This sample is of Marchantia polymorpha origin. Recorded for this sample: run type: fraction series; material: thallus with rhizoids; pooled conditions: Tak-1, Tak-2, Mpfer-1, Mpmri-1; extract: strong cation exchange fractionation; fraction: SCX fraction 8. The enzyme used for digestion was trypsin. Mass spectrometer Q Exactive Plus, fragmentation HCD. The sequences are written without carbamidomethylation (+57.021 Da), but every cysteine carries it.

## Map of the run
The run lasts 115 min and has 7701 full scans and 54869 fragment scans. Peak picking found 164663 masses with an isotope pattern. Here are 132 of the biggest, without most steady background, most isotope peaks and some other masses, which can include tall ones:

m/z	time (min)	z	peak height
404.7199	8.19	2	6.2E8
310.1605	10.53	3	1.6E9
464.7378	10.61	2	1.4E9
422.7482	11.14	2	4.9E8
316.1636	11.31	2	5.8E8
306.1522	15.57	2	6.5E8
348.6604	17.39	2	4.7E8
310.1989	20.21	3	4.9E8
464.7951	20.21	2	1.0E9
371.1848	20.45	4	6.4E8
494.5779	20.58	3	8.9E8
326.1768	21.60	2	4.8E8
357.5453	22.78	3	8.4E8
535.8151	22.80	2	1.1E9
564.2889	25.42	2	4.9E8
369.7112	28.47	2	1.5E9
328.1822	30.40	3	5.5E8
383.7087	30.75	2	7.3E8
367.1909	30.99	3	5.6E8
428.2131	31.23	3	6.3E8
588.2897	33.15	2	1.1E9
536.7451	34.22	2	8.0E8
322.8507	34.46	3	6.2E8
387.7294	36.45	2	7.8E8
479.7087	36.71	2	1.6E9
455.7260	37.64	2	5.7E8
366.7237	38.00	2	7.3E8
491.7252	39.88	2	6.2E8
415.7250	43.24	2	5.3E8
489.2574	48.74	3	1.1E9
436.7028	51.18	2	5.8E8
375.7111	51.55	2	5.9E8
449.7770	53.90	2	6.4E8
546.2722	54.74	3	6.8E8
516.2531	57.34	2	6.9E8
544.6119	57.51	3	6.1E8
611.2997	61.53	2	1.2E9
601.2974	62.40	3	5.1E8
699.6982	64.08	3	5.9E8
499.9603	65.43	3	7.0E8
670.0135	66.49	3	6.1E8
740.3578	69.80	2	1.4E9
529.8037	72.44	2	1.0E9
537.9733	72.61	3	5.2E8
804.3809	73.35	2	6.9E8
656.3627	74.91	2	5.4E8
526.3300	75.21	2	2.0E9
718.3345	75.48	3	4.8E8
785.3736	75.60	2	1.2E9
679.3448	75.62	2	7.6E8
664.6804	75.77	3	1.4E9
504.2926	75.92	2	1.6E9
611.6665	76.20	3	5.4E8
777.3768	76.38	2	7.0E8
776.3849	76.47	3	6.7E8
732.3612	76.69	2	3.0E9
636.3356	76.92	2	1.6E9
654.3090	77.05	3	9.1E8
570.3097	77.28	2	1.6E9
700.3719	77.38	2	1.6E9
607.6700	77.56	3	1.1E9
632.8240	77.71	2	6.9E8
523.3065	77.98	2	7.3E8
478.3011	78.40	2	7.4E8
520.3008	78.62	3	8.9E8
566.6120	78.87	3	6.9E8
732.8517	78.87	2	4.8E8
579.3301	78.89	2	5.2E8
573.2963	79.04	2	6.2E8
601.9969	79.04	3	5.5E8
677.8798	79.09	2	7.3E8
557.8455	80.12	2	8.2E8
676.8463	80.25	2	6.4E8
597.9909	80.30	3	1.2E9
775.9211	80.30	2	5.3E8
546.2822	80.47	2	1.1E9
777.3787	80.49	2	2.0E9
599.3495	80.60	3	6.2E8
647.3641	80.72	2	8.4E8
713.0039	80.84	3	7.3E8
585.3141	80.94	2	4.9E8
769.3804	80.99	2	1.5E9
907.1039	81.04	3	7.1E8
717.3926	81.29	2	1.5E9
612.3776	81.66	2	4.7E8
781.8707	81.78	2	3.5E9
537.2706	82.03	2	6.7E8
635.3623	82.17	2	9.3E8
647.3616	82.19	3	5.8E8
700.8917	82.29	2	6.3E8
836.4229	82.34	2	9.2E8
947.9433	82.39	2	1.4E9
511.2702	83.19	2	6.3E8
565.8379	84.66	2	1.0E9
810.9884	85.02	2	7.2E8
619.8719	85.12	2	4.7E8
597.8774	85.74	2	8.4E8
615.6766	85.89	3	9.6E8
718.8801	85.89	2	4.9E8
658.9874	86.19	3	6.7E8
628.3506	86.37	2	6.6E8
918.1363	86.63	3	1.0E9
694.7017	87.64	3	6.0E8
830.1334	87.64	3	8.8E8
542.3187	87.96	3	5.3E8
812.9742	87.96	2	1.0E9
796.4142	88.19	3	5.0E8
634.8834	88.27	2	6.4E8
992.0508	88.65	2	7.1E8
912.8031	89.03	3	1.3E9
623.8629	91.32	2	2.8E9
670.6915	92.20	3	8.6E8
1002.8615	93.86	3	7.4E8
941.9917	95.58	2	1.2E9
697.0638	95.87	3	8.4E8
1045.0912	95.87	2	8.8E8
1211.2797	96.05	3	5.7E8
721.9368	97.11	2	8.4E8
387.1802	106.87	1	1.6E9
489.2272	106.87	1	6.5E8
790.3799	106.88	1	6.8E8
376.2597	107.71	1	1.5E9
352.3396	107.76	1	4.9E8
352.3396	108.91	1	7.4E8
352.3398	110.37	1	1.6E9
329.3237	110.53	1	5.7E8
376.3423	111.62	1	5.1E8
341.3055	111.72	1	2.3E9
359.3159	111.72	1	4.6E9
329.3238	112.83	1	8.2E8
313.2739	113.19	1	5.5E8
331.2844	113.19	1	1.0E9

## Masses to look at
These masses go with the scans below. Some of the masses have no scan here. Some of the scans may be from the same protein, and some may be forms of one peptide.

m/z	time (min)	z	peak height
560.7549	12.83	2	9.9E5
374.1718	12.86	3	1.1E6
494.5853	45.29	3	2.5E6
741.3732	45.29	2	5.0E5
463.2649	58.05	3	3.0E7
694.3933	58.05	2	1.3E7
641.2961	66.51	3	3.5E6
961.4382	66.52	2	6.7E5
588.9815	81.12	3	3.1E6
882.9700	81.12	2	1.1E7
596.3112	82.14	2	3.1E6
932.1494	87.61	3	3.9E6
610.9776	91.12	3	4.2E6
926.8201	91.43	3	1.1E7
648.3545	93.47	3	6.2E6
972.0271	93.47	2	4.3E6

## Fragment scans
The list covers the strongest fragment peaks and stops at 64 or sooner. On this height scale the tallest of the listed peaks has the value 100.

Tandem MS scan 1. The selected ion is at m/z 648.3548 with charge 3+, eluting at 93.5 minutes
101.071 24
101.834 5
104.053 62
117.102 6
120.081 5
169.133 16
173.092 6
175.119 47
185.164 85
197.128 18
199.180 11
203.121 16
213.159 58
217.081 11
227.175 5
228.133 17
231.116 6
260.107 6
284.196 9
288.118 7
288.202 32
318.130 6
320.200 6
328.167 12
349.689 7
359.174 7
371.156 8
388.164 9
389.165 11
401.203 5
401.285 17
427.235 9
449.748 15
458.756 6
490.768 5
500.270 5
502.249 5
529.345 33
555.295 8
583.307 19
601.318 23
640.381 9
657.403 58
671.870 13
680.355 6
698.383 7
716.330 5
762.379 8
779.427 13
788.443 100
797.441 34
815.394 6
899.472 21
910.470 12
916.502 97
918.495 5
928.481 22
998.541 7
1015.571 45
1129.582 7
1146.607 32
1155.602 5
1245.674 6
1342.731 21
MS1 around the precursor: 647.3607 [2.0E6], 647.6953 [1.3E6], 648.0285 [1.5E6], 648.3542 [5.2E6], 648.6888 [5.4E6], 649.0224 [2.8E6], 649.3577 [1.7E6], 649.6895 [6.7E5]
Assignments: y1 at 175.12, y2 at 288.20, y3 at 401.29, y4 at 529.35, y5 at 657.40, y6 at 788.44, y7 at 916.50, y7++ at 458.76, y8 at 1015.57, y9 at 1146.61, y10 at 1245.67, y11 at 1342.73, y11++ at 671.87, b2 at 213.16, b3 at 284.20, b5 at 500.27, b6 at 601.32, b8 at 797.44, b9 at 928.48, b11 at 1155.60, y5-NH3 at 640.38, y7-NH3 at 899.47, y8-NH3 at 998.54, y9-NH3 at 1129.58, b6-H2O at 583.31, b7-H2O at 680.36, b8-H2O at 779.43, b9-H2O at 910.47, a2 at 185.16, int PV-CO at 169.13, int AT at 173.09, int PV at 197.13, int LL-CO at 199.18, int VM-CO at 203.12, int TD at 217.08, int LL at 227.18, int VQ at 228.13, int VM at 231.12, int QM at 260.11, int ATD at 288.12, int TDT at 318.13, int PVM at 328.17, int MVQ at 359.17, int QMQ at 388.16, int ATDT at 389.17, int LATD at 401.20, int PVMV at 427.24, int PVMVQ at 555.30, Q immonium at 101.07, M immonium at 104.05
Peptide matches:
* VLATDTPVMVQMQQLLR - very strong

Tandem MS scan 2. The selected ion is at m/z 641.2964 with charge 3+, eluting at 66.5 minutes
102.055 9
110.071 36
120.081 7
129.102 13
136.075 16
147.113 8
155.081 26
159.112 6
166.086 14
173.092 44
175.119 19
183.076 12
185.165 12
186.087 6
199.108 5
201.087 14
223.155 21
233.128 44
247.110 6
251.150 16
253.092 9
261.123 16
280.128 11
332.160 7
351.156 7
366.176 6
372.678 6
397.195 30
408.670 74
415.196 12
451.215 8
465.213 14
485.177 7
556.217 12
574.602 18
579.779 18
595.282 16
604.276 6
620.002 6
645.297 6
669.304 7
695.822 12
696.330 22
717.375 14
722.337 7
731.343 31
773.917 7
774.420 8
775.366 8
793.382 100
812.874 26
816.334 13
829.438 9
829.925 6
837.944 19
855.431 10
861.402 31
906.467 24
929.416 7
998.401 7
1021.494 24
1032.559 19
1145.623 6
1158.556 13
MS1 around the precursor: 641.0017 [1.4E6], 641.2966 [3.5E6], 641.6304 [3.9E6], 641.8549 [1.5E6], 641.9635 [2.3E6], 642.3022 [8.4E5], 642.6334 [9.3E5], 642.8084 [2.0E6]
Assignments: y1 at 175.12, y4 at 595.28, y5 at 696.33, y6 at 793.38, y6++ at 397.20, y7 at 906.47, y8 at 1021.49, y9 at 1158.56, y9++ at 579.78, y10++ at 645.30, y11++ at 695.82, y12++ at 731.34, y13++ at 812.87, y14++ at 861.40, y14+++ at 574.60, b2 at 201.09, y3-NH3 at 415.20, y6-H2O at 775.37, y12-H2O++ at 722.34, b2-H2O at 183.08, b3-H2O at 280.13, b9-H2O at 998.40, a1 at 102.06, a2 at 173.09, int PT at 199.11, int PY-CO at 233.13, int HD at 253.09, int PY at 261.12, int APY at 332.16, int HDL at 366.18, int TMHD at 485.18, H immonium at 110.07, Y immonium at 136.08
Peptide matches:
* EAPYATMHDLPTYQER - very strong

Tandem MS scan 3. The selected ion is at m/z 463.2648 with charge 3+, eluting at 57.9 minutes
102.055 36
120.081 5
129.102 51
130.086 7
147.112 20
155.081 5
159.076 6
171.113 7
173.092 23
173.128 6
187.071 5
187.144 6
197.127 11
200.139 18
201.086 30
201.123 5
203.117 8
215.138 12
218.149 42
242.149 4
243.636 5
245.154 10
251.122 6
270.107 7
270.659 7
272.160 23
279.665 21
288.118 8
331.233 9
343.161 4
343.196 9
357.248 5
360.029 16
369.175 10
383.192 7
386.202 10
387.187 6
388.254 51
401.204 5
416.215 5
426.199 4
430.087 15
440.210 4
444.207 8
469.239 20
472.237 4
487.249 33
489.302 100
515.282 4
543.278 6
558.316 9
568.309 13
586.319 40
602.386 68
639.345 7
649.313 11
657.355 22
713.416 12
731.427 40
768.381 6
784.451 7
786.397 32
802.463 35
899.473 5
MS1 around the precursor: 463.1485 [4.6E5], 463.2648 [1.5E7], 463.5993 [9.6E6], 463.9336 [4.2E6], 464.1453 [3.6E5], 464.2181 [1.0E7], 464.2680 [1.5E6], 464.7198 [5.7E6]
Assignments: y1 at 147.11, y2 at 218.15, y3 at 331.23, y4 at 388.25, y5 at 489.30, y5++ at 245.15, y6 at 602.39, y7 at 731.43, y8 at 802.46, b2 at 200.14, b4 at 386.20, b5 at 487.25, b6 at 586.32, b7 at 657.36, b8 at 786.40, b9 at 899.47, y1-H2O at 129.10, y1-NH3 at 130.09, y2-NH3 at 201.12, y7-H2O at 713.42, y8-H2O at 784.45, b3-H2O++ at 120.08, b4-NH3 at 369.18, b5-H2O at 469.24, b6-H2O at 568.31, b7-H2O at 639.35, b8-H2O at 768.38, int TG at 159.08, int VA at 171.11, int AE-CO at 173.09, int GE at 187.07, int IT-CO at 187.14, int IT-H2O at 197.13, int AE at 201.09, int IT at 215.14, int GLA at 242.15, int GET-H2O at 270.11, int TVA at 272.16, int GET at 288.12, int TGLA at 343.20, int GETV at 387.19, int ETVA at 401.20, int KGET at 416.22, E immonium at 102.06
Peptide matches:
* AKGETVAEITGLAK - very strong

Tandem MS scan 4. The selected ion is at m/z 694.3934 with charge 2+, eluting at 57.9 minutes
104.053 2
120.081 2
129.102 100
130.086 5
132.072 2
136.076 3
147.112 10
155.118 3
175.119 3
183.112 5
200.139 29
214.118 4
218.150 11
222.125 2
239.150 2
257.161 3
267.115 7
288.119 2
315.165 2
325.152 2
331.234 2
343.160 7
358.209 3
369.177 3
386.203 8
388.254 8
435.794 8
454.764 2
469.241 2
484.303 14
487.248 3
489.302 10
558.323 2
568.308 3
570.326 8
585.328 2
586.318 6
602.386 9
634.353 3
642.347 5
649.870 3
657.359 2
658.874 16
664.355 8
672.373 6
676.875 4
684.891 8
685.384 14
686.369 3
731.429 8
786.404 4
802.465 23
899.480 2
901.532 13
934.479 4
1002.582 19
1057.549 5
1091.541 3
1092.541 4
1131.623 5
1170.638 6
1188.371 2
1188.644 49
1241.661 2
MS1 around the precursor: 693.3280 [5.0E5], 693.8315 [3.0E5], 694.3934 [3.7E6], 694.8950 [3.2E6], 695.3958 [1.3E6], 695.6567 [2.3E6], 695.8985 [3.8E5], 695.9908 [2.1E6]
The same neutral mass as scan 3, at another charge and at about the same time. The peaks in common include that scan's y1, y2, y3, y4, y5, y6, y7 and y8.
Assignments: y1 at 147.11, y2 at 218.15, y3 at 331.23, y4 at 388.25, y5 at 489.30, y6 at 602.39, y7 at 731.43, y8 at 802.47, y9 at 901.53, y10 at 1002.58, y11 at 1131.62, y12 at 1188.64, y13++ at 658.87, b2 at 200.14, b3 at 257.16, b4 at 386.20, b5 at 487.25, b6 at 586.32, b7 at 657.36, b8 at 786.40, b9 at 899.48, b11 at 1057.55, b12 at 1170.64, b13 at 1241.66, y1-H2O at 129.10, y1-NH3 at 130.09, y13-H2O++ at 649.87, b2-NH3 at 183.11, b3-H2O at 239.15, b4-NH3 at 369.18, b5-H2O at 469.24, b6-H2O at 568.31, a4 at 358.21, a6 at 558.32, precursor-H2O++ at 685.38, int GET at 288.12, int KGE at 315.17
Peptide matches:
* AKGETVAEITGLAK - very strong

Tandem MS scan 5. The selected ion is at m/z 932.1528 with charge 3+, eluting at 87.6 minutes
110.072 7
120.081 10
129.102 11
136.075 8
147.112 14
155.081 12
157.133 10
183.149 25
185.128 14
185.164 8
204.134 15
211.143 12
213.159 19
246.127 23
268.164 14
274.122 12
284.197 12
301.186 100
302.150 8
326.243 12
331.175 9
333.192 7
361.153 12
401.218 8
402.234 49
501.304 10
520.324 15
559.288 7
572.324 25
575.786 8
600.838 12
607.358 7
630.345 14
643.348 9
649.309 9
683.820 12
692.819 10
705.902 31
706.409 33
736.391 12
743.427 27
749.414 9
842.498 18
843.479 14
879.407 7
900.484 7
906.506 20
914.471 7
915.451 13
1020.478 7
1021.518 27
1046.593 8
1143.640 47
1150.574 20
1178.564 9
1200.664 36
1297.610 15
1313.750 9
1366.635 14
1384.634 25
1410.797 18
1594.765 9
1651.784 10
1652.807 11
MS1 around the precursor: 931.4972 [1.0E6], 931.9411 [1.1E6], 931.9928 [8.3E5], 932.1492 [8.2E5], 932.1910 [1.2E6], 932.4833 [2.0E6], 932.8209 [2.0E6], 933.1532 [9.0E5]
Assignments: y1 at 147.11, y2 at 204.13, y3 at 301.19, y4 at 402.23, y5 at 501.30, y6 at 630.35, y7 at 743.43, y8 at 842.50, y10 at 1046.59, y11 at 1143.64, y11++ at 572.32, y12 at 1200.66, y12++ at 600.84, y13 at 1313.75, y14 at 1410.80, y14++ at 705.90, y15++ at 749.41, b2 at 185.13, b3 at 284.20, b5 at 520.32, b6 at 607.36, b7 at 736.39, b9 at 906.51, b10 at 1021.52, b11 at 1150.57, b11++ at 575.79, b12 at 1297.61, b12++ at 649.31, b13 at 1384.63, b13++ at 692.82, b15 at 1594.77, b16 at 1651.78, y1-H2O at 129.10, b13-H2O at 1366.64, b13-H2O++ at 683.82, a2 at 157.13, int GP at 155.08, int PL-CO at 183.15, int LV-CO at 185.16, int PL at 211.14, int LV at 213.16, int PLG at 268.16, int PGF at 302.15, int PGFV at 401.22, int PGFVLE at 643.35, H immonium at 110.07, F immonium at 120.08, y14++ isotope at 706.41
Peptide matches:
* ALVVHSEGLDEM[+15.9949]SPLGPGFVLEVTPGK - very strong

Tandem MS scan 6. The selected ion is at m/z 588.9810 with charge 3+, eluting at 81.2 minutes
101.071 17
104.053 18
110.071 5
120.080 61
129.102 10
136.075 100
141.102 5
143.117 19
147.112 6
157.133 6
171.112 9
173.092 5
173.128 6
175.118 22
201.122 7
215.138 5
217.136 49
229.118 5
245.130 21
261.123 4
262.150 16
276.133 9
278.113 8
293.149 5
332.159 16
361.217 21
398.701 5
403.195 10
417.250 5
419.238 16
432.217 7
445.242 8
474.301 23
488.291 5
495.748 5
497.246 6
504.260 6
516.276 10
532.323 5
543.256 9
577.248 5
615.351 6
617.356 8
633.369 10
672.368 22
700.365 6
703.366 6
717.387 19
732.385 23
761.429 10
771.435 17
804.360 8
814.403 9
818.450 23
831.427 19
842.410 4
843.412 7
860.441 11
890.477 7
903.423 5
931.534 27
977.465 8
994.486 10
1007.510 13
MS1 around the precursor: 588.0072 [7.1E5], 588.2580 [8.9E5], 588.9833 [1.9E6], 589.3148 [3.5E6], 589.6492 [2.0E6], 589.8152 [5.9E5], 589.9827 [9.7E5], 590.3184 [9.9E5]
Assignments: y1 at 175.12, y2 at 262.15, y3 at 361.22, y4 at 474.30, y6 at 717.39, y7 at 831.43, y8 at 994.49, b3 at 332.16, b4 at 403.20, b5 at 516.28, b6 at 615.35, b7 at 672.37, b8 at 771.44, y6-NH3 at 700.37, y7-NH3 at 814.40, y8-NH3 at 977.47, a2 at 141.10, int PYAI at 445.24, Q immonium at 101.07, Y immonium at 136.08
Peptide matches:
* APYAIVGVYNQDLVSR - very strong

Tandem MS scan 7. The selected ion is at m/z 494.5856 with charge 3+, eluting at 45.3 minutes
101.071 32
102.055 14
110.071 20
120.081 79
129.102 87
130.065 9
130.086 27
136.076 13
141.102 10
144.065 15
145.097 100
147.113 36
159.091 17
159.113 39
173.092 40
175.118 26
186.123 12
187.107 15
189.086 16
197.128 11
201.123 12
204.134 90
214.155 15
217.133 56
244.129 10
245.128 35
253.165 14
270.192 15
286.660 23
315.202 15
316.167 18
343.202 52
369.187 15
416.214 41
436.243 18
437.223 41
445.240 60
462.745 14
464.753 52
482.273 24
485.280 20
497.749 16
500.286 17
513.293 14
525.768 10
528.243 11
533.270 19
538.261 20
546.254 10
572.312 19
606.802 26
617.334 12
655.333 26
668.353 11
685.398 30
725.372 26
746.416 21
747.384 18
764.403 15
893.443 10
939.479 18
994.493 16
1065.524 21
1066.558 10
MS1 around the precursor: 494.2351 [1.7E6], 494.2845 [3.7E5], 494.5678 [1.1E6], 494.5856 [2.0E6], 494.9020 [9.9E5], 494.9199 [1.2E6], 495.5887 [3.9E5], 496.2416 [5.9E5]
Assignments: y1 at 147.11, y5 at 617.33, y6 at 764.40, y7 at 893.44, y8 at 994.49, y8++ at 497.75, y9 at 1065.52, y9++ at 533.27, y10++ at 606.80, y11++ at 655.33, y11+++ at 437.22, b2 at 173.09, y1-H2O at 129.10, y1-NH3 at 130.09, y4-H2O at 485.28, y6-NH3 at 747.38, a2 at 145.10, int APF at 316.17, int PFATE at 546.25, E immonium at 102.06, F immonium at 120.08
Peptide matches:
* TAPFATEFNNNKK - very strong

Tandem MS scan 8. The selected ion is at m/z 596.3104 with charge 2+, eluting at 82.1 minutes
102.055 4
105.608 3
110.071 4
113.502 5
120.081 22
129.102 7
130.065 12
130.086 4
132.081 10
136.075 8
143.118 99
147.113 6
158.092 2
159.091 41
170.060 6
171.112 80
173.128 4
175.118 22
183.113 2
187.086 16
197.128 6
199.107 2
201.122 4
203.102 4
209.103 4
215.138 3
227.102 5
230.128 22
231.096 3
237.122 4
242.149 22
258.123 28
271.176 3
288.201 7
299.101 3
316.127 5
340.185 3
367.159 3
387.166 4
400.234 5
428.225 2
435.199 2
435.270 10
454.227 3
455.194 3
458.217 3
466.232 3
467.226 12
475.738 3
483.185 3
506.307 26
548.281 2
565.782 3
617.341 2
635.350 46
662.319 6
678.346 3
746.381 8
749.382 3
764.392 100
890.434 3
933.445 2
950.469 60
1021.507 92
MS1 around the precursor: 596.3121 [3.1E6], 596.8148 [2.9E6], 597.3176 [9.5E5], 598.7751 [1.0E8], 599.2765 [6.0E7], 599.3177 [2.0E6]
Assignments: y1 at 175.12, y2 at 288.20, y3 at 435.27, y4 at 506.31, y5 at 635.35, y6 at 764.39, y7 at 950.47, y7++ at 475.74, y8 at 1021.51, b2 at 171.11, b3 at 242.15, b4 at 428.23, y1-NH3 at 158.09, y2-NH3 at 271.18, y5-H2O at 617.34, y6-H2O at 746.38, y7-NH3 at 933.45, y7-NH3++ at 467.23, a2 at 143.12, a4 at 400.23, int AW-CO at 230.13, int AW at 258.12, int WE at 316.13, int AWE at 387.17, E immonium at 102.06, F immonium at 120.08, W immonium at 159.09
Peptide matches:
* AVAWEEAFIR - very strong

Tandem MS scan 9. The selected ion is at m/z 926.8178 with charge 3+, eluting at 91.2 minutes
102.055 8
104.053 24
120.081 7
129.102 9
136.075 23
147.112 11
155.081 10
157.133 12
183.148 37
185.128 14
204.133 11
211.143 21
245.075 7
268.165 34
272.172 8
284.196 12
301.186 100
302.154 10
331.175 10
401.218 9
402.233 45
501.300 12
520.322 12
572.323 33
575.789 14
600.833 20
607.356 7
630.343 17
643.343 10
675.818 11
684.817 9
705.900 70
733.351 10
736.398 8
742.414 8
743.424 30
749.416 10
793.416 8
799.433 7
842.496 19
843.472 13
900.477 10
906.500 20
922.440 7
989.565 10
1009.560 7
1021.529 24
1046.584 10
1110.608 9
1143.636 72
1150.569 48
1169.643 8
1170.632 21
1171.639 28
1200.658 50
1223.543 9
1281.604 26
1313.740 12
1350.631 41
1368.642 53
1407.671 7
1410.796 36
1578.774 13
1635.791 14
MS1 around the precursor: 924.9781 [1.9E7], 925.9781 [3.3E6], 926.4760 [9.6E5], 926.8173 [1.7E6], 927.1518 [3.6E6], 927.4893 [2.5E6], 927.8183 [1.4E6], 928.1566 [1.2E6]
Relative to scan 5, this peptide measures about 16.00 Da lighter. Shared peaks include scan 5's y11, y11++, y12, y12++, y13, y14, y14++ and y15++. Shifted by that mass: scan 5's b12 to 1281.60, b13 to 1368.64, b15 to 1578.77, b16 to 1635.79.
Assignments: y1 at 147.11, y2 at 204.13, y3 at 301.19, y4 at 402.23, y5 at 501.30, y6 at 630.34, y7 at 743.42, y8 at 842.50, y9 at 989.57, y10 at 1046.58, y11 at 1143.64, y11++ at 572.32, y12 at 1200.66, y12++ at 600.83, y13 at 1313.74, y14 at 1410.80, y14++ at 705.90, y15++ at 749.42, b2 at 185.13, b3 at 284.20, b5 at 520.32, b6 at 607.36, b7 at 736.40, b8 at 793.42, b9 at 906.50, b10 at 1021.53, b11 at 1150.57, b11++ at 575.79, b12 at 1281.60, b13 at 1368.64, b14++ at 733.35, b15 at 1578.77, b16 at 1635.79, y1-H2O at 129.10, b13-H2O at 1350.63, b13-H2O++ at 675.82, a2 at 157.13, int GP at 155.08, int PL-CO at 183.15, int PL at 211.14, int DE at 245.08, int PLG at 268.17, int PGFV at 401.22, int PGFVLE at 643.34, E immonium at 102.06, M immonium at 104.05, F immonium at 120.08
Peptide matches:
* ALVVHSEGLDEMSPLGPGFVLEVTPGK - very strong

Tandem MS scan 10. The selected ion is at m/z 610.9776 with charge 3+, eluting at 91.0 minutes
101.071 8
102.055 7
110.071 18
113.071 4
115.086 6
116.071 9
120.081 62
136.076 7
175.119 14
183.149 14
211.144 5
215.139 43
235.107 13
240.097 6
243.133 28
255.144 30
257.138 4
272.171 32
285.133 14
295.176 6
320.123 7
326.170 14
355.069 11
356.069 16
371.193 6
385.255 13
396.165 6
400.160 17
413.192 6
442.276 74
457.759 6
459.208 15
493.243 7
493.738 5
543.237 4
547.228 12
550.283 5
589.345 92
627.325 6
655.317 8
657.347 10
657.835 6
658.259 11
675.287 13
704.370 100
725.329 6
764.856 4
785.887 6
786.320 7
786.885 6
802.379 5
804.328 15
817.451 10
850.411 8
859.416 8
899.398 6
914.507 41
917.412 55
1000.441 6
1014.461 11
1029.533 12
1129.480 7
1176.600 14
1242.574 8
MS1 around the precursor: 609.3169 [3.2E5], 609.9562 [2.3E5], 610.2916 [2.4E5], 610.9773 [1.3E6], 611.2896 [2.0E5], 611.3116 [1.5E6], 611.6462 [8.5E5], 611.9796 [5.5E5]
Assignments: y1 at 175.12, y2 at 272.17, y3 at 385.26, y4 at 442.28, y5 at 589.35, y5++ at 295.18, y6 at 704.37, y7 at 817.45, y8 at 914.51, y8++ at 457.76, y9 at 1029.53, y10 at 1176.60, y14++ at 859.42, b2 at 243.13, b3 at 371.19, b5 at 655.32, b6 at 802.38, b7 at 917.41, b7++ at 459.21, b8 at 1014.46, b10 at 1242.57, y2-NH3 at 255.14, y13-H2O++ at 785.89, y14-H2O++ at 850.41, b7-H2O at 899.40, a2 at 215.14, a5 at 627.33, int PL-CO at 183.15, int PL at 211.14, int FH-CO at 257.14, int FH at 285.13, int DFG at 320.12, int DPL at 326.17, int HFD at 400.16, int QFH at 413.19, int FHFD at 547.23, Q immonium at 101.07, E immonium at 102.06, H immonium at 110.07, F immonium at 120.08
Peptide matches:
* IEQFHFDPLDFGIPR - very strong

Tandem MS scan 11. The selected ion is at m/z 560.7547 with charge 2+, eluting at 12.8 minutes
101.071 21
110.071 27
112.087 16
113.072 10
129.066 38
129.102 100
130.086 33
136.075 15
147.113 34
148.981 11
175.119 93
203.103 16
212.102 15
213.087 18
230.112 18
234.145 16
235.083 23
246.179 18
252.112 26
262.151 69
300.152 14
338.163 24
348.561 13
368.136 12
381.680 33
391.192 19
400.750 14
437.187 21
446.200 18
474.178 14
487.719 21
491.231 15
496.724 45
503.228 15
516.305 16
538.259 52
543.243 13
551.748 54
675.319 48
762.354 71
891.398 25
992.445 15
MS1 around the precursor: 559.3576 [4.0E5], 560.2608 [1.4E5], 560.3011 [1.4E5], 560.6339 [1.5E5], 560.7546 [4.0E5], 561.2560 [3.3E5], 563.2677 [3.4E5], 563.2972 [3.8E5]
Assignments: y1 at 175.12, y2 at 262.15, y3 at 391.19, y4 at 538.26, y5 at 675.32, y5++ at 338.16, y6 at 762.35, y6++ at 381.68, y7 at 891.40, y7++ at 446.20, y8 at 992.45, y8++ at 496.72, b2 at 129.07, b3 at 230.11, y8-H2O++ at 487.72, b3-H2O at 212.10, a2 at 101.07, precursor-H2O++ at 551.75, H immonium at 110.07, R-NH3 immonium at 112.09
Peptide matches:
* GATESHFESR - very strong

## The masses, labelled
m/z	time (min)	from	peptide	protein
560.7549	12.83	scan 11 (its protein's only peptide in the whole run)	GATESHFESR	AAA+ ATPase domain-containing protein (A0A176W931) (rests on one peptide)
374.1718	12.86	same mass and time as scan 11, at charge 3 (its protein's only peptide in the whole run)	GATESHFESR	AAA+ ATPase domain-containing protein (A0A176W931) (rests on one peptide)
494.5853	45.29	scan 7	TAPFATEFNNNKK	Uncharacterized protein (A0A176VS75)
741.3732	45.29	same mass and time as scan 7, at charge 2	TAPFATEFNNNKK	Uncharacterized protein (A0A176VS75)
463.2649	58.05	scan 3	AKGETVAEITGLAK	anthranilate phosphoribosyltransferase (A0AAF6BF29)
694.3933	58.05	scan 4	AKGETVAEITGLAK	anthranilate phosphoribosyltransferase (A0AAF6BF29)
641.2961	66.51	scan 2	EAPYATMHDLPTYQER	Uncharacterized protein (A0A176VS75)
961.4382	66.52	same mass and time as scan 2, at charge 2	EAPYATMHDLPTYQER	Uncharacterized protein (A0A176VS75)
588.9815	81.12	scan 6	APYAIVGVYNQDLVSR	anthranilate phosphoribosyltransferase (A0AAF6BF29)
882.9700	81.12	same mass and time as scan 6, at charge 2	APYAIVGVYNQDLVSR	anthranilate phosphoribosyltransferase (A0AAF6BF29)
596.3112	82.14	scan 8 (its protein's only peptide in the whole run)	AVAWEEAFIR	SSD domain-containing protein (A0AAF6BTB2) (rests on one peptide)
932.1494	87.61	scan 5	ALVVHSEGLDEM[+15.9949]SPLGPGFVLEVTPGK	anthranilate phosphoribosyltransferase (A0AAF6BF29)
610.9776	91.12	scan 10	IEQFHFDPLDFGIPR	anthranilate phosphoribosyltransferase (A0AAF6BF29)
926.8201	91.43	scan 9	ALVVHSEGLDEMSPLGPGFVLEVTPGK	anthranilate phosphoribosyltransferase (A0AAF6BF29)
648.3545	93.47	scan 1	VLATDTPVMVQMQQLLR	Aminotransferase class I/classII large domain-containing protein (A0A176WCJ0)
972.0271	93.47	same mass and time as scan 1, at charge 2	VLATDTPVMVQMQQLLR	Aminotransferase class I/classII large domain-containing protein (A0A176WCJ0)

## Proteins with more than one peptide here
- Scans 2 and 7: 2 peptides of Uncharacterized protein (AXG93_4284s1170, A0A176VS75). These scans cover residues 156-171 and 268-280 of its 280 residues.
- Scans 3, 4, 5, 6, 9 and 10: 4 peptides of anthranilate phosphoribosyltransferase (Mp_5g05030, A0AAF6BF29). These scans cover residues 113-126, 252-267 and 280-321 of its 403 residues.